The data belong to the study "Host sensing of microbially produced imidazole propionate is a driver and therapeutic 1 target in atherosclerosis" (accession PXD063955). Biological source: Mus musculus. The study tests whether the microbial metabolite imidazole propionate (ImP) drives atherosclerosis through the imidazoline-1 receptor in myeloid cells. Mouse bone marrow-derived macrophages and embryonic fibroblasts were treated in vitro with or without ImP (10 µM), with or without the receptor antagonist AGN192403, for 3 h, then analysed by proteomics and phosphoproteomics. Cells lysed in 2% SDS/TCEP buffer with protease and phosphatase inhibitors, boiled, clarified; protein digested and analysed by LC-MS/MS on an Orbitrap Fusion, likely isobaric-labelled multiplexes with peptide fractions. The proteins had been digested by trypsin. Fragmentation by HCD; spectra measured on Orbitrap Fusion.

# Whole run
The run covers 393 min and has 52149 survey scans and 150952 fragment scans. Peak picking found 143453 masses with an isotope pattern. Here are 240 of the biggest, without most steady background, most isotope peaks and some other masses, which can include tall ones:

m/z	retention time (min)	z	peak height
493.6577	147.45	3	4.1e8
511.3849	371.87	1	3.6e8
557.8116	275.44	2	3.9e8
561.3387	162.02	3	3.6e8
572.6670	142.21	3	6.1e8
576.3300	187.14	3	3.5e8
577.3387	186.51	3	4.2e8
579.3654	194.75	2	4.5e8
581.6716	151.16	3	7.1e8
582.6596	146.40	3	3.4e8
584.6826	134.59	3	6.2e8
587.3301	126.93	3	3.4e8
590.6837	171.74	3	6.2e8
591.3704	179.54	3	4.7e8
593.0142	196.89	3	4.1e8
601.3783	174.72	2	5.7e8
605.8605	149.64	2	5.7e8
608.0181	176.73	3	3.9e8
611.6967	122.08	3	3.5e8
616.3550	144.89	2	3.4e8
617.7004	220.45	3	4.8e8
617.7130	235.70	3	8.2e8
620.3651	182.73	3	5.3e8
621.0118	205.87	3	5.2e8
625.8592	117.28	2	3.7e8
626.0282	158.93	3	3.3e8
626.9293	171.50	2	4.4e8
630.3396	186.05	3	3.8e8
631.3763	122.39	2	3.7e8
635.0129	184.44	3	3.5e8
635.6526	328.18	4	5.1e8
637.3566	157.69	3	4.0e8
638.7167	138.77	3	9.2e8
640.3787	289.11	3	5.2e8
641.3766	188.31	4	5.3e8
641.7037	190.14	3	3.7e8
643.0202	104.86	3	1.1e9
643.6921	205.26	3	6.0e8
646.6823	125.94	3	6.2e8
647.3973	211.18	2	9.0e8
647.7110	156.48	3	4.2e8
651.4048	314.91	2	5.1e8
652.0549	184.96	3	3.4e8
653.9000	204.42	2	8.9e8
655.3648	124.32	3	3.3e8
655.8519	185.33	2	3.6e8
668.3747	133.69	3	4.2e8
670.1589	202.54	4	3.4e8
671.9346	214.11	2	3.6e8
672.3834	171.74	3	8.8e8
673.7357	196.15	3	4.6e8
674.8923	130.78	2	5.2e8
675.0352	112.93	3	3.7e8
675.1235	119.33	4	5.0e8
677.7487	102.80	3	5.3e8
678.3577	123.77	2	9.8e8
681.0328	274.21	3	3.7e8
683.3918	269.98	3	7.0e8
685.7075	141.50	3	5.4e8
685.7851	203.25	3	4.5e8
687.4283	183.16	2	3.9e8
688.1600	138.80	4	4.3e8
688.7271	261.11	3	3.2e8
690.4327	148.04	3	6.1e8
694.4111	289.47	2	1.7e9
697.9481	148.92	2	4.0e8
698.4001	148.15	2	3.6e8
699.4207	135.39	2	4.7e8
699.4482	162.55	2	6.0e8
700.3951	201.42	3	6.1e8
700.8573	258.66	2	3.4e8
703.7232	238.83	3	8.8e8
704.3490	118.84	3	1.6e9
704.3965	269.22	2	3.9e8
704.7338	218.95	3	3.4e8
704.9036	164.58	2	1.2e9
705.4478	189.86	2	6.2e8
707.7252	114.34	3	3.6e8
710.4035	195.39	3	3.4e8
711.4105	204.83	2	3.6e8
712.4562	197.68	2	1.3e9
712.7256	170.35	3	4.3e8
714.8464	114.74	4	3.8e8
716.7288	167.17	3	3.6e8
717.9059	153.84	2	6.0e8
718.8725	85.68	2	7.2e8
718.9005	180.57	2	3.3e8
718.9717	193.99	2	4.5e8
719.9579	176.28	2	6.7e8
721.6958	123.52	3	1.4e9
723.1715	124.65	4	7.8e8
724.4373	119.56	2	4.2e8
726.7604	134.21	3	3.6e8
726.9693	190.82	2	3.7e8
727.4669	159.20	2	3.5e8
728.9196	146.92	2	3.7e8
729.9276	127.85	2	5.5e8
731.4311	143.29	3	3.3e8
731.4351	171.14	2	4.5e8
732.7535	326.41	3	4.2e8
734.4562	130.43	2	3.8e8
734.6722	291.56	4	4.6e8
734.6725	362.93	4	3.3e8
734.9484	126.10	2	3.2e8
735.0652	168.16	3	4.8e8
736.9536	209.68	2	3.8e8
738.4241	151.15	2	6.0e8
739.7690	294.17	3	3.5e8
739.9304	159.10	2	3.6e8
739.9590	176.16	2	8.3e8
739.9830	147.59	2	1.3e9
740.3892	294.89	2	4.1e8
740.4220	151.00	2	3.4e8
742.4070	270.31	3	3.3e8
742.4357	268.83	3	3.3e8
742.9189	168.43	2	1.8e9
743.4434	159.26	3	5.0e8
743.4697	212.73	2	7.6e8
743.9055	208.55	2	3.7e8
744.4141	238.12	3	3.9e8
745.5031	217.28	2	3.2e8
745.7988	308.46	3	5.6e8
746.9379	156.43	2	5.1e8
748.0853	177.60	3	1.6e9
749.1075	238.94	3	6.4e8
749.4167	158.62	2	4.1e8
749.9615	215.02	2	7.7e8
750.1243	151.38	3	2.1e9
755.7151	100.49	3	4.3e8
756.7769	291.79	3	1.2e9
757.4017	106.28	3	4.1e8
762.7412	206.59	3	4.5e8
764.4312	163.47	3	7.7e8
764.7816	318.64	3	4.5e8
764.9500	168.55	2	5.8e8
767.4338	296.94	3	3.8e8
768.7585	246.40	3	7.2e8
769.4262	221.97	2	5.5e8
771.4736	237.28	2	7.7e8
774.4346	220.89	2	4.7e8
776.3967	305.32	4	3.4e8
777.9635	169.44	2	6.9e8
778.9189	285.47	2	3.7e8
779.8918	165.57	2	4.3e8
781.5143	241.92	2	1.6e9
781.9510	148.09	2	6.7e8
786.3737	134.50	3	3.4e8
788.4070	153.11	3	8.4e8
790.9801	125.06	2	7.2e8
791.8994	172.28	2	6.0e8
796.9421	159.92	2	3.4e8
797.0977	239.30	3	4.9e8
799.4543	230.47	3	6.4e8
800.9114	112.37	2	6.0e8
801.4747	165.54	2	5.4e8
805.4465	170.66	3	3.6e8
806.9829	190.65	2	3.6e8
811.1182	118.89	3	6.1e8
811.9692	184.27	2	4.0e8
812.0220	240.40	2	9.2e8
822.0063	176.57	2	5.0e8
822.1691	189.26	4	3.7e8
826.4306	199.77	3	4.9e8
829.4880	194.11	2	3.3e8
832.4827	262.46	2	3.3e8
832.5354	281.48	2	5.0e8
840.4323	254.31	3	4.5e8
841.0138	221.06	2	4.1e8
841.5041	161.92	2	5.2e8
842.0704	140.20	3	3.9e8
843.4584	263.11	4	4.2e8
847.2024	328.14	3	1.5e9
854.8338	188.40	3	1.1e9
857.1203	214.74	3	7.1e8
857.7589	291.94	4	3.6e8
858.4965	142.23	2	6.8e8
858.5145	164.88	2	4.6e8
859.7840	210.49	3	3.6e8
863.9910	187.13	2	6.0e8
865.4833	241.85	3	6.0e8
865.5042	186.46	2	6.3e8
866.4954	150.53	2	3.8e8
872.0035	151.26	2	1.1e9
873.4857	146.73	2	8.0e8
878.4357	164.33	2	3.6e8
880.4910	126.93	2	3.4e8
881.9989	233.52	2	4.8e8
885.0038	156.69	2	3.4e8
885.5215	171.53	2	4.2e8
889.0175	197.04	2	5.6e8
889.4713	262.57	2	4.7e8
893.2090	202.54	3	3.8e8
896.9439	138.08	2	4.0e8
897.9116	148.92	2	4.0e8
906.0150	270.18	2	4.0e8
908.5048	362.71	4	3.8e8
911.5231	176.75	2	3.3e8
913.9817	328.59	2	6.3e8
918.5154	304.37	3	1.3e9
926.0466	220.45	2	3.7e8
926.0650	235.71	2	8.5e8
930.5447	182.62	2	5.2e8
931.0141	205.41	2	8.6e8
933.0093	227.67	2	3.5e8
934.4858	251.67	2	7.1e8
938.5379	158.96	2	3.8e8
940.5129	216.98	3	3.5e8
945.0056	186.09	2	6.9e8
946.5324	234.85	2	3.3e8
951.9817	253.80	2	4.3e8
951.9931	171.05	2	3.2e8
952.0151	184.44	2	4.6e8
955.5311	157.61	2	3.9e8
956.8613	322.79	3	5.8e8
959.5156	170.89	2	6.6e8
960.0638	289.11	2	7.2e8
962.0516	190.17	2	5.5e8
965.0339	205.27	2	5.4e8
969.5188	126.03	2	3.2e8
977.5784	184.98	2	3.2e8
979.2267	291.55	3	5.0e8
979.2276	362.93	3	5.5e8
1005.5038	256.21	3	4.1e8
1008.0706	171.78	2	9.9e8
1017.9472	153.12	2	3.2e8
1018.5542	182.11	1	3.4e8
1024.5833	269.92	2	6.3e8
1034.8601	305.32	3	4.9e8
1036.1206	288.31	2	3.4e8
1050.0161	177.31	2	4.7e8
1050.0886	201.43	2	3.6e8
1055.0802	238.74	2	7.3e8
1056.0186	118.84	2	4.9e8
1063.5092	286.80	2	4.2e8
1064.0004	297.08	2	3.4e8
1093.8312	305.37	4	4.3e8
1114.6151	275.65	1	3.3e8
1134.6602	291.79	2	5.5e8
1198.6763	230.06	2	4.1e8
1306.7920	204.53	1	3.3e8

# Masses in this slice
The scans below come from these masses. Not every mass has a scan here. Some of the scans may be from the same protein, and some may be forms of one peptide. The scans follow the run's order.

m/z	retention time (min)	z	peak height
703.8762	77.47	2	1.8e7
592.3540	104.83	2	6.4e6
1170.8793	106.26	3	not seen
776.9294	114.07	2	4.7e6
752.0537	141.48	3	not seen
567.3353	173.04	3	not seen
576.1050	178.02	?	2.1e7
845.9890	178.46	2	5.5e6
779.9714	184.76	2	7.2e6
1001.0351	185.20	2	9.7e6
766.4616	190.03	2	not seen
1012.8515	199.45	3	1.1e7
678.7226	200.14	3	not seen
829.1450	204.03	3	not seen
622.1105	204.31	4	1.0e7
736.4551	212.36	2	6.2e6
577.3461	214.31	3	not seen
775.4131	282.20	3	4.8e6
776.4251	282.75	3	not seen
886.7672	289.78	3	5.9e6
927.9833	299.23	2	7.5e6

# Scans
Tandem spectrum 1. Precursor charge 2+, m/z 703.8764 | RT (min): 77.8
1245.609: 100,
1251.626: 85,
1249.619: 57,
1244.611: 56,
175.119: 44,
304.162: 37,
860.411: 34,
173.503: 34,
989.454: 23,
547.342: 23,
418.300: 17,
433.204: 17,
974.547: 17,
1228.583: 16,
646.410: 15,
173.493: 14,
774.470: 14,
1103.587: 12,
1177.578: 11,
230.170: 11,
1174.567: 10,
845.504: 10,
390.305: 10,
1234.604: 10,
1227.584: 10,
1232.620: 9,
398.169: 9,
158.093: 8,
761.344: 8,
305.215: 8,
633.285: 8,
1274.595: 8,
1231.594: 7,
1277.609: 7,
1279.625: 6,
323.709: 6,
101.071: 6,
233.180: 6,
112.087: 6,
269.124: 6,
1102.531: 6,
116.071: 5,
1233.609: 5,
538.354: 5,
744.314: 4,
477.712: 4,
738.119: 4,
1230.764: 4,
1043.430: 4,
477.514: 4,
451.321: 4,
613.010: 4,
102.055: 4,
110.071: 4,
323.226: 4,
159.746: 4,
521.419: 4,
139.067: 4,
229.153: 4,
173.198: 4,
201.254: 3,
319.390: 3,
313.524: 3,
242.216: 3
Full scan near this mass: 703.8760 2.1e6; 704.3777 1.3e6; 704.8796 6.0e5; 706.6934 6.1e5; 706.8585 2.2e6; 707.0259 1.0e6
Peaks accounted for:
y1 +R	175.119
y2 +E	304.162
y3 +E	433.204
y5 +AE	633.285
y6 +Q	761.344
y7 +V	860.411
y8 +E	989.454
b1 +[TMTpro]-L	418.300
b2 +E	547.342
b3 +V	646.410
b4 +Q	774.470
b5 +A	845.504
b6 +E	974.547
b7 +E	1103.587
y1-NH3	158.093
y6-NH3	744.314
a1	390.305
Q immonium	101.071
E immonium	102.055
R-NH3 immonium	112.087
intact tag	305.215
Suggested sequence: [TMTpro]-LEVQAEEER
Chance of being right: 99%
Lower-ranked matches: n/a
Source protein: Pinin (Pnn, O35691)

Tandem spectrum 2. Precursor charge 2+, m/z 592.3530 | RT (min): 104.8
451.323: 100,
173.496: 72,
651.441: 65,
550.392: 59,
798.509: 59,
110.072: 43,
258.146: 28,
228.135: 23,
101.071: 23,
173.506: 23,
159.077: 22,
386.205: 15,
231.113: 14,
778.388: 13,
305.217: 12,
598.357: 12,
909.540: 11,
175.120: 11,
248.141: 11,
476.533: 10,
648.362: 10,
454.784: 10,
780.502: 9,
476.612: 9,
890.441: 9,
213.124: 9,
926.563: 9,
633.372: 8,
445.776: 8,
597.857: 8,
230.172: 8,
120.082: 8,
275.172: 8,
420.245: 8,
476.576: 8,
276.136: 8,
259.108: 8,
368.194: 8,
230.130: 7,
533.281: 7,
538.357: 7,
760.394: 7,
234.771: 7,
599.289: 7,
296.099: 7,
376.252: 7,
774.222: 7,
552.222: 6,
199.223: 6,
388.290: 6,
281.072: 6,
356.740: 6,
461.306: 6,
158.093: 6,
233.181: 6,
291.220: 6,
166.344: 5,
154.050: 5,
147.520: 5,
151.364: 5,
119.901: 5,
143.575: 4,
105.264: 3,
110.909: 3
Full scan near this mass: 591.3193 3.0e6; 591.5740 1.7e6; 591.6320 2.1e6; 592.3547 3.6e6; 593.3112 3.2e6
Peaks accounted for:
y1 +K[TMTpro]	451.323
y2 +V	550.392
y3 +T	651.441
y4 +F	798.509
y5 +Q	926.563
b2 +TG	159.077
b3 +V	258.146
b4 +Q	386.205
y4-H2O	780.502
y5-NH3	909.540
y5-H2O(2+)	454.784
b4-H2O	368.194
int(VQ)	228.135
int(QF-CO)	248.141
int(QF)	276.136
Q immonium	101.071
F immonium	120.082
intact tag	305.217
Suggested sequence: TGVQFTVK[TMTpro]
Chance of being right: 99%
Lower-ranked matches: n/a
Source protein: Signal transducer and activator of transcription 1 (Stat1, P42225)

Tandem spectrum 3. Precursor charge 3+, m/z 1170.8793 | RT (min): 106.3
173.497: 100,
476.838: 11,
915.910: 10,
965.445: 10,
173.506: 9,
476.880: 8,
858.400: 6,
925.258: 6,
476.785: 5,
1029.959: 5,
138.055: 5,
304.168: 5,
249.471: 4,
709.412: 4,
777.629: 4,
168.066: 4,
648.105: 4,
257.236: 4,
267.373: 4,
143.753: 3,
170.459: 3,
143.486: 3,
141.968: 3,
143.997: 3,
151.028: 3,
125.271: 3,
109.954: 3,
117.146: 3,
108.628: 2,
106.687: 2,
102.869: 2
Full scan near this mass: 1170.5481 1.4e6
Peaks accounted for:
y3 +EEK[TMTpro]	709.412
b12(2+)	858.400
b13(2+) +D	915.910
b14(2+) +V	965.445
b15(2+) +E	1029.959
Suggested sequence: [TMTpro]-EEELEETGNQHN[Deamidated]DVEVEEAGEEEEK[TMTpro]
Chance of being right: 25%
Lower-ranked matches: [TMTpro]-EEELEETGN[Deamidated]QHNDVEVEEAGEEEEK[TMTpro] 20%; [TMTpro]-EEELEETGNQ[Deamidated]HNDVEVEEAGEEEEK[TMTpro] 10%; anything else 45%
Positional isomers that this scan does not fully resolve.
Source protein: Pinin (Pnn, O35691), if the peptide is right

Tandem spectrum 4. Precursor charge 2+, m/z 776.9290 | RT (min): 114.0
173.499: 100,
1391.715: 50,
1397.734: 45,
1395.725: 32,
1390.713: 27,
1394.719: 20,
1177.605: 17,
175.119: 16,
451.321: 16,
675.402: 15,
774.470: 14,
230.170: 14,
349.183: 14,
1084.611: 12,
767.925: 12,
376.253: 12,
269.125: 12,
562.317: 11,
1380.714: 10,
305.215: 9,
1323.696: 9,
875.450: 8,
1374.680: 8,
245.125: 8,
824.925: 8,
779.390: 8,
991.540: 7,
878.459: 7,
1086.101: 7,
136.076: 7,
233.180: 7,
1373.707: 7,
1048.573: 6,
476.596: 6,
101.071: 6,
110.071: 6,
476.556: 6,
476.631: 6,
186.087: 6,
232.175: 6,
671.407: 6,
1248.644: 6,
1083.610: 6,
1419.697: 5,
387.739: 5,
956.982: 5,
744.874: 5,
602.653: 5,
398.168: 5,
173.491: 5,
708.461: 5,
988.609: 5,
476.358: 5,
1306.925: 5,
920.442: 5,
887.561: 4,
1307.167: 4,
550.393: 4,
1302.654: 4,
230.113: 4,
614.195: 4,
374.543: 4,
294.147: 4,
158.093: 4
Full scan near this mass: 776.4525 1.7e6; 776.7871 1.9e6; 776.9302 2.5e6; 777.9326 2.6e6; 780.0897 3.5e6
Peaks accounted for:
y1 +R	175.119
y3 +SS	349.183
y7	779.390
y8 +V	878.459
y9 +L	991.540
y11 +GE	1177.605
b1 +[TMTpro]-A	376.253
b3 +GE	562.317
b4 +L	675.402
b5 +V	774.470
b6 +L	887.561
b7 +T	988.609
y1-NH3	158.093
y2-NH3	245.125
p-H2O(2+)	767.925
intact tag	305.215
Suggested sequence: [TMTpro]-AGELVLTSESSR
Chance of being right: 99%
Lower-ranked matches: n/a
Source protein: Large ribosomal subunit protein mL62 (Mrpl58, Q8R035)

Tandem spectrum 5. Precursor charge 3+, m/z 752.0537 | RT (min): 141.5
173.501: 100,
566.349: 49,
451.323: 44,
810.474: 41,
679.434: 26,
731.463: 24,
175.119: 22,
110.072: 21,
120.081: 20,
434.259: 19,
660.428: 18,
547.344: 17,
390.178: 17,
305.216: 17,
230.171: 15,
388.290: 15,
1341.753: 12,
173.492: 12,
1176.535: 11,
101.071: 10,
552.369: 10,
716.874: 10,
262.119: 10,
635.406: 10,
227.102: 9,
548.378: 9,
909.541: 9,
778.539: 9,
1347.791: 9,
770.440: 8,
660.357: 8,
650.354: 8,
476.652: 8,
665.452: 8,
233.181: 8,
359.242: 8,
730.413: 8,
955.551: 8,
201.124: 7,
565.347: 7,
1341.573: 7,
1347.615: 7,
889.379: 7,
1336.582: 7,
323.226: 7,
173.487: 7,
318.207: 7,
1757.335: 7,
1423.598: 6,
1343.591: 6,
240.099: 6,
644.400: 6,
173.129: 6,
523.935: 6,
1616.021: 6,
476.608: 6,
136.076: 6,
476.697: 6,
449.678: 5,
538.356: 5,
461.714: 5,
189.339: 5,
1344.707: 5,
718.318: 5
Peaks accounted for:
y1 +K[TMTpro]	451.323
y2 +D	566.349
y3 +L	679.434
y4 +M	810.474
y5 +V	909.541
b2 +FN	262.119
b3 +Q	390.178
b6 +AQE	718.318
b8 +GN	889.379
Q immonium	101.071
F immonium	120.081
intact tag	305.216
Suggested sequence: FNQAQEGNIQNTVMLDK[TMTpro]
Chance of being right: 99%
Lower-ranked matches: n/a
Source protein: Signal transducer and activator of transcription 1 (Stat1, P42225)

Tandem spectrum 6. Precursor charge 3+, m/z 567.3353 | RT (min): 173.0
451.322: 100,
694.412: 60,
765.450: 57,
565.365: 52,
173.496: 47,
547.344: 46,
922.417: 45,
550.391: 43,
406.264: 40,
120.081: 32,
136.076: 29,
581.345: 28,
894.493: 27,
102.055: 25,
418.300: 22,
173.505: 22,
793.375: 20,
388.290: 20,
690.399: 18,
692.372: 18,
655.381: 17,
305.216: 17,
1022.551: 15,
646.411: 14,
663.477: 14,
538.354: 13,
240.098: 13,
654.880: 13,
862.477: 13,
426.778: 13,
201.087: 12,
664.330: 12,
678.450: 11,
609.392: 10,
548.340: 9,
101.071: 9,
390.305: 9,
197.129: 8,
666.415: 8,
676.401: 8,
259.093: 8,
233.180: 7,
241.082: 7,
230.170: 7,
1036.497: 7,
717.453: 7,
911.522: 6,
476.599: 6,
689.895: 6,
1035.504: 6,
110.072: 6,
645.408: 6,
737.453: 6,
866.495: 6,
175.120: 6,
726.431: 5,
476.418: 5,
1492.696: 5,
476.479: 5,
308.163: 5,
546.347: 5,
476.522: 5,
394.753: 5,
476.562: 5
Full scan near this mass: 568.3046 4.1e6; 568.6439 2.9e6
Peaks accounted for:
y1 +K[TMTpro]	451.322
y2 +N	565.365
y3 +I	678.450
b1 +[TMTpro]-I	418.300
b2 +E	547.344
b3 +F	694.412
b4 +A	765.450
b5 +E	894.493
b6 +Q	1022.551
y2-NH3	548.340
b3-H2O	676.401
a1	390.305
a3	666.415
a4	737.453
a5	866.495
int(AE)	201.087
Q immonium	101.071
E immonium	102.055
F immonium	120.081
intact tag	305.216
Suggested sequence: [TMTpro]-IEFAEQINK[TMTpro]
Chance of being right: 99%
Lower-ranked matches: n/a
Source protein: Pinin (Pnn, O35691)

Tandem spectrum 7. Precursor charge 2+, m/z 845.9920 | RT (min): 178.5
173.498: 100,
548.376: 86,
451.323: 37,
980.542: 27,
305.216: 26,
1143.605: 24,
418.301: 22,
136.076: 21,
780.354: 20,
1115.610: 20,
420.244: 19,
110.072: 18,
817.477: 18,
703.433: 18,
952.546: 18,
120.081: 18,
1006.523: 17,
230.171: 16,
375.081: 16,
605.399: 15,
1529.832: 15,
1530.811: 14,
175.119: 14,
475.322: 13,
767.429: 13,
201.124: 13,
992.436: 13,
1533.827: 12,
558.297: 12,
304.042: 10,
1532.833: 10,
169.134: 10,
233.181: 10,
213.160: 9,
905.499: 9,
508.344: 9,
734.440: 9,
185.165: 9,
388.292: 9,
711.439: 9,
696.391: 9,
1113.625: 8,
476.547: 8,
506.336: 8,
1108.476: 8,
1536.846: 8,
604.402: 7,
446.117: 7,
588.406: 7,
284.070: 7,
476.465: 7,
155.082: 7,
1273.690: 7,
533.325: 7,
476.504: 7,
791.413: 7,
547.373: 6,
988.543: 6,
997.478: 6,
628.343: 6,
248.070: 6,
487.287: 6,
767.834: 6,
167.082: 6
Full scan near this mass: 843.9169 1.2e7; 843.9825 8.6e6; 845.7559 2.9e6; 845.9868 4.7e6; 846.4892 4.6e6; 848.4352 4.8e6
Peaks accounted for:
y1 +K[TMTpro]	451.323
y2 +P	548.376
y3 +Y	711.439
y5 +NY	988.543
y8 +GLD	1273.690
b1 +[TMTpro]-L	418.301
b2 +G	475.322
b3 +L	588.406
b4 +D	703.433
b5 +N	817.477
b6 +Y	980.542
b7 +Y	1143.605
y8-H2O(2+)	628.343
a6	952.546
a7	1115.610
Y immonium	136.076
intact tag	305.216
Suggested sequence: [TMTpro]-LGLDNYYPK[TMTpro]
Chance of being right: 99%
Lower-ranked matches: n/a
Source protein: Interferon-induced very large GTPase 1 (Gvin1, Q80SU7)

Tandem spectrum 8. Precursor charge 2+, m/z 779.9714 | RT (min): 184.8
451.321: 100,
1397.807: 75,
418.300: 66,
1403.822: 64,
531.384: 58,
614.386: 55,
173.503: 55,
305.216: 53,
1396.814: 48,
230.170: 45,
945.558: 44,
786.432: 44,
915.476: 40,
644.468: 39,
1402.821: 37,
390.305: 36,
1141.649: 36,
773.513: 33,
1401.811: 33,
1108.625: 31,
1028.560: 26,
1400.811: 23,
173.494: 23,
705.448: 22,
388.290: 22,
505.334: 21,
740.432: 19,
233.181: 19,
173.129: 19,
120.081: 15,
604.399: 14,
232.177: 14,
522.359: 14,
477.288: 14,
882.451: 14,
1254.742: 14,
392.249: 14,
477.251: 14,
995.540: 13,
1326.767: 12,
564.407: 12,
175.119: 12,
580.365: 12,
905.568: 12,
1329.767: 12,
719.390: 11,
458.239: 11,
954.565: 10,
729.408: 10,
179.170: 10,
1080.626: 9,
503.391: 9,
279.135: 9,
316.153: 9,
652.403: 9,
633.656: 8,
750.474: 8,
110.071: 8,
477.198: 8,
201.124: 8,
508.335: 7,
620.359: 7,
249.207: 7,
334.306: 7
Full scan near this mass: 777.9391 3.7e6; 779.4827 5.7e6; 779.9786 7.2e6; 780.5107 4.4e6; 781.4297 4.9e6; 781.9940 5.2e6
Peaks accounted for:
y1 +K[TMTpro]	451.321
y2 +Y	614.386
y3 +D	729.408
y4 +G	786.432
y5 +E	915.476
y5(2+)	458.239
y6 +I	1028.560
y7 +L	1141.649
b1 +[TMTpro]-L	418.300
b2 +L	531.384
b3 +I	644.468
b4 +E	773.513
b6 +GD	945.558
b7 +Y	1108.625
a1	390.305
a2	503.391
a7	1080.626
intact tag	305.216
Suggested sequence: [TMTpro]-LLIEGDYK[TMTpro]
Chance of being right: 99%
Lower-ranked matches: n/a
Source protein: Interferon-induced very large GTPase 1 (Gvin1, Q80SU7)
Probable second peptide in the scan: [TMTpro]-SIVTLSMAK[TMTpro]/2 at m/z 779.48, with b2 505.334, y2 522.359, b3 604.399, b4 705.448, y4 740.432, b6 905.568, y6 954.565

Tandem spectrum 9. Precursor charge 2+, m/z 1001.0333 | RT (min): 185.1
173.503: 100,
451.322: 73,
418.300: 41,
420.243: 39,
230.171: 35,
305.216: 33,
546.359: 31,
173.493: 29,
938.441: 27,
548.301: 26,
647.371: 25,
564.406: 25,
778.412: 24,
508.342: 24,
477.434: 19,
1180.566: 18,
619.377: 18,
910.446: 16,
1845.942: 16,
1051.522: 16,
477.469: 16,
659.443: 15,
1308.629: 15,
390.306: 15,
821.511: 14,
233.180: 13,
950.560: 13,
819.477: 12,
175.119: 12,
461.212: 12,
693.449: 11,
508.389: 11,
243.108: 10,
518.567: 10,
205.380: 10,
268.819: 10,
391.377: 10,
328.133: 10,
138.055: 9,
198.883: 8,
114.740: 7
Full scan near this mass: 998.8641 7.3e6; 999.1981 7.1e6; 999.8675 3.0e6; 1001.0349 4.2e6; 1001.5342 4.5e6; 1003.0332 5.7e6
Peaks accounted for:
y1 +K[TMTpro]	451.322
y2 +I	564.406
y3 +E	693.449
y4 +Q	821.511
y5 +E	950.560
b1 +[TMTpro]-D	420.243
b2 +Q	548.301
b3 +V	647.371
b4 +M	778.412
b5 +C[Carbamidomethyl]	938.441
b6 +I	1051.522
b7 +E	1180.566
b8 +Q	1308.629
a3	619.377
a5	910.446
intact tag	305.216
Suggested sequence: [TMTpro]-DQVMC[Carbamidomethyl]IEQEIK[TMTpro]
Chance of being right: 99%
Lower-ranked matches: n/a
Source protein: Signal transducer and activator of transcription 1 (Stat1, P42225)

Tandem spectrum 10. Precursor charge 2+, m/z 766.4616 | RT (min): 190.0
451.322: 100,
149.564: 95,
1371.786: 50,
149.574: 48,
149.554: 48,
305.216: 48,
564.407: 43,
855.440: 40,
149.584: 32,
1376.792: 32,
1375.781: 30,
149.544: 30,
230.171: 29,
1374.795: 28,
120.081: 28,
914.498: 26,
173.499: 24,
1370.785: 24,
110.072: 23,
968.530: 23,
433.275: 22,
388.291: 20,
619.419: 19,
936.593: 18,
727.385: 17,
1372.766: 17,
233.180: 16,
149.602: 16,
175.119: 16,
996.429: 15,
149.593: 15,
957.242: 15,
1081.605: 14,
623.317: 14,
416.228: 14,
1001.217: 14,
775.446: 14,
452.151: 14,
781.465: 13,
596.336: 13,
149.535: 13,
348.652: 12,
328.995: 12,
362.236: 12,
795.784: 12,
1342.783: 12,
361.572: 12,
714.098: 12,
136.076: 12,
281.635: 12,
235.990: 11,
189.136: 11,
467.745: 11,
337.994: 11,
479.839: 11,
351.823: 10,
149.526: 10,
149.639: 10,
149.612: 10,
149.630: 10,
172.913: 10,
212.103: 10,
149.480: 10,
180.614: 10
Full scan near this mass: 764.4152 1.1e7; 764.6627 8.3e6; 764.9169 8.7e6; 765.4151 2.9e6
Peaks accounted for:
y1 +K[TMTpro]	451.322
y2 +L	564.407
y5 +MQL	936.593
b1 +[TMTpro]-G	362.236
b2 +A	433.275
b3 +Y	596.336
b4 +M	727.385
b5 +Q	855.440
b6 +L	968.530
b7 +L	1081.605
Y immonium	136.076
intact tag	305.216
Suggested sequence: [TMTpro]-GAYMQLLK[TMTpro]
Chance of being right: 99%
Lower-ranked matches: n/a
Source protein: Interferon-induced very large GTPase 1 (Gvin1, Q80SU7)

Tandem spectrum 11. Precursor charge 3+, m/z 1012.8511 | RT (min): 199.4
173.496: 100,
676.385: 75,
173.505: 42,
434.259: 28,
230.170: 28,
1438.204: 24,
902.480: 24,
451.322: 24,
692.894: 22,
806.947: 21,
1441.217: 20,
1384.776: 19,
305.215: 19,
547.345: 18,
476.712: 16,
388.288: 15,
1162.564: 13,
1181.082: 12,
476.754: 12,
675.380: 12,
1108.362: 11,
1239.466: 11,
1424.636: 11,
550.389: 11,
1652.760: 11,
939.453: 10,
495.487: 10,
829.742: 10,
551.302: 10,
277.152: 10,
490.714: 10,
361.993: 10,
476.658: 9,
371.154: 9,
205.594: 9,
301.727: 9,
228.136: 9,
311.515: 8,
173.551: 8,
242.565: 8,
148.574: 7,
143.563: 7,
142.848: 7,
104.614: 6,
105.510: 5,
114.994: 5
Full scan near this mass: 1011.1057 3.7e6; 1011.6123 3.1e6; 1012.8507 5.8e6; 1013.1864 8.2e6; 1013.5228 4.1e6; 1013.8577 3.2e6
Peaks accounted for:
y1 +K[TMTpro]	451.322
y6	1384.776
y6(2+)	692.894
y8(2+) +VE	806.947
y14(2+)	1181.082
b1 +[TMTpro]-E	434.259
b2 +L	547.345
b3 +E	676.385
b5 +PE	902.480
b7 +ME	1162.564
b11	1652.760
intact tag	305.215
Suggested sequence: [TMTpro]-ELEPEMEFDVEPDK[TMTpro]EC[Carbamidomethyl]K[TMTpro]
Chance of being right: 99%
Lower-ranked matches: n/a
Source protein: Pinin (Pnn, O35691)

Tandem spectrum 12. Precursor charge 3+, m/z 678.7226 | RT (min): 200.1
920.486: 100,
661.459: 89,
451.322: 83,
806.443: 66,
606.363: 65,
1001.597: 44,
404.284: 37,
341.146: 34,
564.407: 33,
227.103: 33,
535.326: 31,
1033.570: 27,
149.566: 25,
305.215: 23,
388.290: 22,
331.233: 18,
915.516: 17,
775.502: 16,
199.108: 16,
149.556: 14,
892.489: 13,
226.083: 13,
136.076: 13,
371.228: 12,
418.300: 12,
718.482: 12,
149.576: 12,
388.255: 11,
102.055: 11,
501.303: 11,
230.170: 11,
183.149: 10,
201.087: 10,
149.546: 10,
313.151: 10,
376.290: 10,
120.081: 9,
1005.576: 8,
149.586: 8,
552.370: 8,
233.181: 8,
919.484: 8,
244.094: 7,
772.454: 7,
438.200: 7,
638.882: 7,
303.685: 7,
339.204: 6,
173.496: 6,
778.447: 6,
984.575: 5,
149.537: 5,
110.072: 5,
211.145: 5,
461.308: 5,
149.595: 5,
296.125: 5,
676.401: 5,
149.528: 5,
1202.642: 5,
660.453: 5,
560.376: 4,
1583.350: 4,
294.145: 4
Peaks accounted for:
y1 +K[TMTpro]	451.322
y2 +L	564.407
y3 +P	661.459
y3(2+)	331.233
y4 +N	775.502
y4(2+)	388.255
y6 +PE	1001.597
y6(2+)	501.303
b1 +[TMTpro]-V	404.284
b2 +M	535.326
b3 +A	606.363
b5 +AE	806.443
b6 +N	920.486
b7 +I	1033.570
y6-NH3	984.575
a1	376.290
a5	778.447
a6	892.489
a7	1005.576
int(IP-CO)	183.149
int(PE-CO)	199.108
int(AE)	201.087
int(IP)	211.145
int(EN-H2O)	226.083
int(PE)	227.103
int(EN)	244.094
int(PEN)	341.146
int(PENP)	438.200
E immonium	102.055
intact tag	305.215
Suggested sequence: [TMTpro]-VMAAENIPENPLK[TMTpro]
Chance of being right: 99%
Lower-ranked matches: n/a
Source protein: Signal transducer and activator of transcription 1 (Stat1, P42225)

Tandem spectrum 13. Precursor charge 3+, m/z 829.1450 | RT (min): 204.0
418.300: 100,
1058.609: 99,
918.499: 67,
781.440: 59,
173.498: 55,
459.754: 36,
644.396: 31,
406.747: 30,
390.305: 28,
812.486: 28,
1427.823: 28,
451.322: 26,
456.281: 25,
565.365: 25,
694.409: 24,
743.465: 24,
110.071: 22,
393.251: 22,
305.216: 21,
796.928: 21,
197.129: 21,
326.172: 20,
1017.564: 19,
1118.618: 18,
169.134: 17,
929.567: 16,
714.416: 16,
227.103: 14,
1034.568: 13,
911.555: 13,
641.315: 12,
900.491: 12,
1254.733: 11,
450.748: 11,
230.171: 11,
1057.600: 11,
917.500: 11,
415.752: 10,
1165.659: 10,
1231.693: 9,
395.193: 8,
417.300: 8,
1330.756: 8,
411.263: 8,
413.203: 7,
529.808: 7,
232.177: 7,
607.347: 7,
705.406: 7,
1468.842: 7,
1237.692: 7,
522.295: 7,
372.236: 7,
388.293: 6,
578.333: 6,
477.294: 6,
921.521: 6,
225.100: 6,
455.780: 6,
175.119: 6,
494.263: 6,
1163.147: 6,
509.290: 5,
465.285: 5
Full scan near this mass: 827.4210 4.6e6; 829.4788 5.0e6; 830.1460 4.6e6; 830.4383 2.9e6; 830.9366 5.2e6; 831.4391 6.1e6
Peaks accounted for:
y1 +K[TMTpro]	451.322
y2 +N	565.365
y3 +E	694.409
y4 +S	781.440
y5 +H	918.499
y5(2+)	459.754
y6 +V	1017.564
y6(2+)	509.290
y7 +T	1118.618
y8 +L	1231.693
y10 +PV	1427.823
y10(2+)	714.416
y14(2+)	921.521
y16(2+) +PE	1034.568
b1 +[TMTpro]-L	418.300
b3 +PE	644.396
b4 +V	743.465
b6 +SV	929.567
b7 +E	1058.609
b9 +PV	1254.733
y5-H2O	900.491
y5-H2O(2+)	450.748
y8-H2O(2+)	607.347
y10-H2O(2+)	705.406
b5-H2O	812.486
b6-H2O	911.555
a1	390.305
int(PV-CO)	169.134
int(PV)	197.129
int(HS)	225.100
int(PE)	227.103
int(PEV)	326.172
int(PVLT)	411.263
int(PEVS)	413.203
int(PEVSVE)	641.315
H immonium	110.071
intact tag	305.216
Suggested sequence: [TMTpro]-LPEVSVEPVLTVHSENK[TMTpro]
Chance of being right: 99%
Lower-ranked matches: n/a
Source protein: Pinin (Pnn, O35691)

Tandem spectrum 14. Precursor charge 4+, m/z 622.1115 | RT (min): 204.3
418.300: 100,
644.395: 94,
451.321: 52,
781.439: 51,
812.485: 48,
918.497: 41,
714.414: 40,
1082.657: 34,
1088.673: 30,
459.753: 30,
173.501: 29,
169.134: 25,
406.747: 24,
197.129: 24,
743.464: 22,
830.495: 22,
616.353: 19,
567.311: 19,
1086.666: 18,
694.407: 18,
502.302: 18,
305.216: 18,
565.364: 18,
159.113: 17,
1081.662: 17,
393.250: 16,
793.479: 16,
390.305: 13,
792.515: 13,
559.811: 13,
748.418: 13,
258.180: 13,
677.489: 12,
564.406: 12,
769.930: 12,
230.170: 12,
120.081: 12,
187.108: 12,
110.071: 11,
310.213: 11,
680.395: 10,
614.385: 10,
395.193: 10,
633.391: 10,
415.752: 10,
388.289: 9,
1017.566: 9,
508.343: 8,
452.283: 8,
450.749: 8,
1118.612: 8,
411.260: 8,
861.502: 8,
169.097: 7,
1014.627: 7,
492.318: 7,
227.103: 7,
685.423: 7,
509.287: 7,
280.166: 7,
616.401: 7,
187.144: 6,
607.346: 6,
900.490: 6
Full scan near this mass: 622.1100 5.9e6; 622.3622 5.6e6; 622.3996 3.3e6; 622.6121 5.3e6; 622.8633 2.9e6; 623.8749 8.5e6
Same neutral mass as scan 13, in a different charge state and at about the same time. The peaks in common include that scan's y3, y4, y5, y5(2+), y6, y6(2+), y7 and y10(2+).
Peaks accounted for:
y1 +K[TMTpro]	451.321
y2 +N	565.364
y3 +E	694.407
y4 +S	781.439
y5 +H	918.497
y5(2+)	459.753
y6 +V	1017.566
y6(2+)	509.287
y7 +T	1118.612
y7(2+)	559.811
y8(2+) +L	616.353
y10(2+) +PV	714.414
b1 +[TMTpro]-L	418.300
b3 +PE	644.395
b4 +V	743.464
b5 +S	830.495
y5-H2O	900.490
y5-H2O(2+)	450.749
y8-H2O(2+)	607.346
y11-H2O(2+)	769.930
b5-H2O	812.485
a1	390.305
a3	616.401
int(VS-CO)	159.113
int(VS-H2O)	169.097
int(PV-CO)	169.134
int(VS)	187.108
int(PV)	197.129
int(PE)	227.103
int(PVL)	310.213
int(PVLT)	411.260
H immonium	110.071
intact tag	305.216
Suggested sequence: [TMTpro]-LPEVSVEPVLTVHSENK[TMTpro]
Chance of being right: 99%
Lower-ranked matches: n/a
Source protein: Pinin (Pnn, O35691)

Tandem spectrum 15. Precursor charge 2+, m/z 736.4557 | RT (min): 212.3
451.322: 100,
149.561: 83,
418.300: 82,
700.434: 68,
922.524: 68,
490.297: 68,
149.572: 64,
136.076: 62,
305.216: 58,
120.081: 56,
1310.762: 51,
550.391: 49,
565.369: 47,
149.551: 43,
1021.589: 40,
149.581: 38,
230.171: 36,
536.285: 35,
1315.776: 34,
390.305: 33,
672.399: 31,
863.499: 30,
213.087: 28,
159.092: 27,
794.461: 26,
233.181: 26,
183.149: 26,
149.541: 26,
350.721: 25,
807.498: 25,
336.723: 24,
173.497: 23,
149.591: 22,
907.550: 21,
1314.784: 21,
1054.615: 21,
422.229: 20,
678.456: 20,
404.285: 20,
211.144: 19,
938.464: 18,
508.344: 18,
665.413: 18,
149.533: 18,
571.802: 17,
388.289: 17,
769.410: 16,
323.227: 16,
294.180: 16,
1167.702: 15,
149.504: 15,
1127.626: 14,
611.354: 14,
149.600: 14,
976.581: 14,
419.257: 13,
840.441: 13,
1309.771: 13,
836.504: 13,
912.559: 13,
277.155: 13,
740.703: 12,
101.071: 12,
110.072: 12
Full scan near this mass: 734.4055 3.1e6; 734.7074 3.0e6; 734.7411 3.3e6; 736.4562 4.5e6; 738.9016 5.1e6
Peaks accounted for:
y1 +K[TMTpro]	451.322
y2 +V	550.391
y3 +D	665.413
y4 +E	794.461
y5 +I	907.550
y6 +F	1054.615
b1 +[TMTpro]-L	418.300
b2 +F	565.369
b3 +I	678.456
b4 +E	807.498
b5 +D	922.524
b6 +V	1021.589
a1	390.305
F immonium	120.081
intact tag	305.216
Suggested sequence: [TMTpro]-LFIEDVK[TMTpro]
Chance of being right: 99%
Lower-ranked matches: n/a
Source protein: Interferon-induced very large GTPase 1 (Gvin1, Q80SU7)

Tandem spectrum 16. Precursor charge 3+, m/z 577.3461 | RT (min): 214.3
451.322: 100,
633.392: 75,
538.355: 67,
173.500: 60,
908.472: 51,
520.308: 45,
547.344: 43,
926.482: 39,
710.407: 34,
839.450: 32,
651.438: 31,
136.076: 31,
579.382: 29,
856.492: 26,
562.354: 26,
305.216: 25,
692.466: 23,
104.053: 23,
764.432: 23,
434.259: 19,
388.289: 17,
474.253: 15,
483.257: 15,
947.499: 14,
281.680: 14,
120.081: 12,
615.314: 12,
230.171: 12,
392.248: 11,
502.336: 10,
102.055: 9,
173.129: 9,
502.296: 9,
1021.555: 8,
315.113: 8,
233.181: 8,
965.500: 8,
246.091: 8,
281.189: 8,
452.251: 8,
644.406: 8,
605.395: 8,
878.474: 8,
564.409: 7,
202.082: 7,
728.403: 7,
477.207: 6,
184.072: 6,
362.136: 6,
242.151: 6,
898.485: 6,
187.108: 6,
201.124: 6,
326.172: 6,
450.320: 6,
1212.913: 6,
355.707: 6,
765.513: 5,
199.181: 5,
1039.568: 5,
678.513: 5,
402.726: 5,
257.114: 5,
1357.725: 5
Peaks accounted for:
y1 +K[TMTpro]	451.322
y2 +S	538.355
y3 +L	651.438
b1 +[TMTpro]-S	392.248
b2 +Q	520.308
b3 +I	633.392
b4 +M	764.432
b5 +N	878.474
b6 +S	965.500
b2-H2O	502.296
b6-H2O	947.499
a3	605.395
M immonium	104.053
intact tag	305.216
Suggested sequence: [TMTpro]-SQIMNSLLSK[TMTpro] isolated at M+1
Chance of being right: 99%
Lower-ranked matches: n/a
Source protein: Interferon-induced very large GTPase 1 (Gvin1, Q80SU7)

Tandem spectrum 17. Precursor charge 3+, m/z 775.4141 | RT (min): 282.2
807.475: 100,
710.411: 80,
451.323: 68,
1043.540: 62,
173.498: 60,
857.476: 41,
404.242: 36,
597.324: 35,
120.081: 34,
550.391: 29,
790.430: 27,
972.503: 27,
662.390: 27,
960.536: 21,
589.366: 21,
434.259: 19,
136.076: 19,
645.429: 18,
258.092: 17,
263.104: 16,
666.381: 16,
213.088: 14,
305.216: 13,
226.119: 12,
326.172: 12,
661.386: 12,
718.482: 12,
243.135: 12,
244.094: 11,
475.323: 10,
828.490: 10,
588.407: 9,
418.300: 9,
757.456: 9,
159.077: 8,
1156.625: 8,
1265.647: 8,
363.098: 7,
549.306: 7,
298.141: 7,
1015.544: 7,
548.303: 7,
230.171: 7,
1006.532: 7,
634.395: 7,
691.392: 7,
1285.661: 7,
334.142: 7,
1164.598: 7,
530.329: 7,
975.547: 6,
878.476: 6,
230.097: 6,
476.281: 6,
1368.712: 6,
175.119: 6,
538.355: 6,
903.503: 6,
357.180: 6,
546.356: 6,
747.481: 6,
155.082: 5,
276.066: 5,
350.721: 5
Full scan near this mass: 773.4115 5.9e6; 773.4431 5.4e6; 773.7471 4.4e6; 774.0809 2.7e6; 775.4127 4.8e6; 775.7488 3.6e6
Peaks accounted for:
y1 +R	175.119
y7	878.476
y8 +Q	1006.532
y10 +SA	1164.598
y11 +T	1265.647
b1 +[TMTpro]-L	418.300
b2 +Q	546.356
b4 +ED	790.430
b5 +L	903.503
b6 +G	960.536
Y immonium	136.076
intact tag	305.216
Suggested sequence: [TMTpro]-LQEDLGVTSAQALQYLDR
Chance of being right: 90%
Lower-ranked matches: n/a
Source protein: Interferon-induced very large GTPase 1 (Gvin1, Q80SU7)

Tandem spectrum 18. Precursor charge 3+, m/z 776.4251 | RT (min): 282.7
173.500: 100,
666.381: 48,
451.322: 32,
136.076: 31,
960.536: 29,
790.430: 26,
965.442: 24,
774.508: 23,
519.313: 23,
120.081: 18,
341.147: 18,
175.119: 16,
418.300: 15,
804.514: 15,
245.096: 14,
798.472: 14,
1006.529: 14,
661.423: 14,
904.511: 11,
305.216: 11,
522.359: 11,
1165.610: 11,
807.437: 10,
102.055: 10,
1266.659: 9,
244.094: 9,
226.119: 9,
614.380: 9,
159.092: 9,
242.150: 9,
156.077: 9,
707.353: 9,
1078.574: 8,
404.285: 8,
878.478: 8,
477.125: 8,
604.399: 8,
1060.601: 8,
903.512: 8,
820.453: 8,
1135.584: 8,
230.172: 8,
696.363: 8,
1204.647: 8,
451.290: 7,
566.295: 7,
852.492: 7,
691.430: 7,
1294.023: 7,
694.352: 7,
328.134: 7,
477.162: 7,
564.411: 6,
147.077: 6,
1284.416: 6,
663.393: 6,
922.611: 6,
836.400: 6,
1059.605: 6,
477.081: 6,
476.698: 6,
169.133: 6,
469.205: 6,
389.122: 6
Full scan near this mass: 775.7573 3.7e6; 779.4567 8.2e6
Peaks accounted for:
y1 +R	175.119
y4 +YLD	566.295
y5 +Q	694.352
y6 +L	807.437
y7 +A	878.478
y8 +Q	1006.529
b1 +[TMTpro]-L	418.300
b4 +QED	790.430
b5 +L	903.512
b6 +G	960.536
b7 +V	1059.605
E immonium	102.055
Y immonium	136.076
intact tag	305.216
b5 M+1	904.511
b7 M+1	1060.601
Suggested sequence: [TMTpro]-LQEDLGVTSAQALQYLDR isolated at M+3
Chance of being right: 99%
Lower-ranked matches: n/a
Source protein: Interferon-induced very large GTPase 1 (Gvin1, Q80SU7)

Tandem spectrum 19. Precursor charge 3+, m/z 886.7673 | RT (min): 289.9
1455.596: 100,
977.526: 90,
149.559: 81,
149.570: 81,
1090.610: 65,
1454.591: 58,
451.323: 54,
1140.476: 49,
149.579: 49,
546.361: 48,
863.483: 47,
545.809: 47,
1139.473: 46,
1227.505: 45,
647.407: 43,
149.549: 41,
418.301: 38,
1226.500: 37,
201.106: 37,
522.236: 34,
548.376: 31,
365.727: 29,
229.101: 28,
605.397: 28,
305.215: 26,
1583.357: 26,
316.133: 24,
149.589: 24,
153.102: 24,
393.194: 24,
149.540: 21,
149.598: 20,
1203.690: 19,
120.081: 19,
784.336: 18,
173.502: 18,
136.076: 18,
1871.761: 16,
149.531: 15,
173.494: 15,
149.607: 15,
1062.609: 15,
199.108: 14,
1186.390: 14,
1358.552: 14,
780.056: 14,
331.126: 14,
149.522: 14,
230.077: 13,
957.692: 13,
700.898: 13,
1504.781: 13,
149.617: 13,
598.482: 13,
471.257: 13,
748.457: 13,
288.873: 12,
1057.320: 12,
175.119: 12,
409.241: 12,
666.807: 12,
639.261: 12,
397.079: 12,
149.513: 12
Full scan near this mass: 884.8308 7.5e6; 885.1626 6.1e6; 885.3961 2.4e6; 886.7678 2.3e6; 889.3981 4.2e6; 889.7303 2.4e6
Peaks accounted for:
y1 +R	175.119
y3 +MS	393.194
y4 +E	522.236
y6 +FD	784.336
y9 +PEE	1139.473
y10 +S	1226.500
y12 +PM	1454.591
b1 +[TMTpro]-L	418.301
b2 +Q	546.361
b3 +T	647.407
b4 +T	748.457
b5 +D	863.483
b6 +N	977.526
b7 +L	1090.610
b8 +L	1203.690
a7	1062.609
int(PMS)	316.133
int(TDN)	331.126
F immonium	120.081
intact tag	305.215
y9 M+1	1140.476
y10 M+1	1227.505
y12 M+1	1455.596
Suggested sequence: [TMTpro]-LQTTDNLLPMSPEEFDEMSR isolated at M+1
Chance of being right: 99%
Lower-ranked matches: n/a
Source protein: Signal transducer and activator of transcription 1 (Stat1, P42225)

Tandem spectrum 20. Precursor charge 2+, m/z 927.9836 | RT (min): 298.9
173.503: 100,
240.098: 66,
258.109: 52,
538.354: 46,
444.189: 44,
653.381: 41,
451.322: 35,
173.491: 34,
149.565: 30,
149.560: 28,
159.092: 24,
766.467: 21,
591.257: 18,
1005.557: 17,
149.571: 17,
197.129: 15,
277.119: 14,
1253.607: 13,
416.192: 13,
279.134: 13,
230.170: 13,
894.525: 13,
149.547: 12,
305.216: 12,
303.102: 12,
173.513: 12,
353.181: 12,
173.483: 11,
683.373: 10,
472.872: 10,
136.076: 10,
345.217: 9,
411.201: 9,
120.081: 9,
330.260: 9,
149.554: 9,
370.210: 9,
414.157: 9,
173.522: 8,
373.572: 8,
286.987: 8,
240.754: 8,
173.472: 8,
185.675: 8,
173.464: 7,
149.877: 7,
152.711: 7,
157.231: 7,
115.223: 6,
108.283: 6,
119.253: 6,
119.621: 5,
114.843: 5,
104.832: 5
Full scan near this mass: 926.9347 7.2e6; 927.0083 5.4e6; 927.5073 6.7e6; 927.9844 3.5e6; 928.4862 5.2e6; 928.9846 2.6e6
Peaks accounted for:
y1 +K[TMTpro]	451.322
y2 +S	538.354
y3 +D	653.381
y4 +L	766.467
y5 +Q	894.525
b2 +[Acetyl]-SQ	258.109
b3 +W	444.189
b4 +F	591.257
y6-NH3	1005.557
b2-H2O	240.098
a3	416.192
int(FE)	277.119
int(LQQ)	370.210
F immonium	120.081
W immonium	159.092
intact tag	305.216
Suggested sequence: [Acetyl]-SQWFELQQLDSK[TMTpro]
Chance of being right: 99%
Lower-ranked matches: n/a
Source protein: Signal transducer and activator of transcription 1 (Stat1, P42225)

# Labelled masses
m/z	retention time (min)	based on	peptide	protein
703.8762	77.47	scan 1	[TMTpro]-LEVQAEEER	Pnn
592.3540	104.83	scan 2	TGVQFTVK[TMTpro]	Stat1
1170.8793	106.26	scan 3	[TMTpro]-EEELEETGNQHN[Deamidated]DVEVEEAGEEEEK[TMTpro] (only a guess)	Pnn, if the peptide is right
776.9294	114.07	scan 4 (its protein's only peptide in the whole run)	[TMTpro]-AGELVLTSESSR	Mrpl58 (rests on one peptide)
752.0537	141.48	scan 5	FNQAQEGNIQNTVMLDK[TMTpro]	Stat1
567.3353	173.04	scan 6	[TMTpro]-IEFAEQINK[TMTpro]	Pnn
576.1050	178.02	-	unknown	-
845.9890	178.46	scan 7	[TMTpro]-LGLDNYYPK[TMTpro]	Gvin1
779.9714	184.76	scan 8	[TMTpro]-LLIEGDYK[TMTpro]	Gvin1
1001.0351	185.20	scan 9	[TMTpro]-DQVMC[Carbamidomethyl]IEQEIK[TMTpro]	Stat1
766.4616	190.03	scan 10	[TMTpro]-GAYMQLLK[TMTpro]	Gvin1
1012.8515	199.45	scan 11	[TMTpro]-ELEPEMEFDVEPDK[TMTpro]EC[Carbamidomethyl]K[TMTpro]	Pnn
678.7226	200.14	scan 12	[TMTpro]-VMAAENIPENPLK[TMTpro]	Stat1
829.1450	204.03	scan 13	[TMTpro]-LPEVSVEPVLTVHSENK[TMTpro]	Pnn
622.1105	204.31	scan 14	[TMTpro]-LPEVSVEPVLTVHSENK[TMTpro]	Pnn
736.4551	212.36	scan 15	[TMTpro]-LFIEDVK[TMTpro]	Gvin1
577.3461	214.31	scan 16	[TMTpro]-SQIMNSLLSK[TMTpro] isolated at M+1	Gvin1
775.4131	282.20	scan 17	[TMTpro]-LQEDLGVTSAQALQYLDR	Gvin1
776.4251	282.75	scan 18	[TMTpro]-LQEDLGVTSAQALQYLDR isolated at M+3	Gvin1
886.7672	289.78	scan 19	[TMTpro]-LQTTDNLLPMSPEEFDEMSR isolated at M+1	Stat1
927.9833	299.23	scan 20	[Acetyl]-SQWFELQQLDSK[TMTpro]	Stat1

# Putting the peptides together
- Scans 1, 6, 11, 13 and 14: 4 peptides of Pinin (Pnn, O35691). These scans cover residues 176-184, 271-279, 423-439 and 545-561 of its 725 residues. Scan 3 may belong here too.
- Scans 2, 5, 9, 12, 19 and 20: 6 peptides of Signal transducer and activator of transcription 1 (Stat1, P42225). These scans cover residues 2-13, 122-138, 151-161, 337-344, 653-665 and 717-736 of its 749 residues.
- Scans 7, 8, 10, 15, 16, 17 and 18: 6 peptides of Interferon-induced very large GTPase 1 (Gvin1, Q80SU7). These scans cover residues 39-56, 527-533, 814-821, 872-880, 1072-1081 and 1523-1530 of its 2427 residues.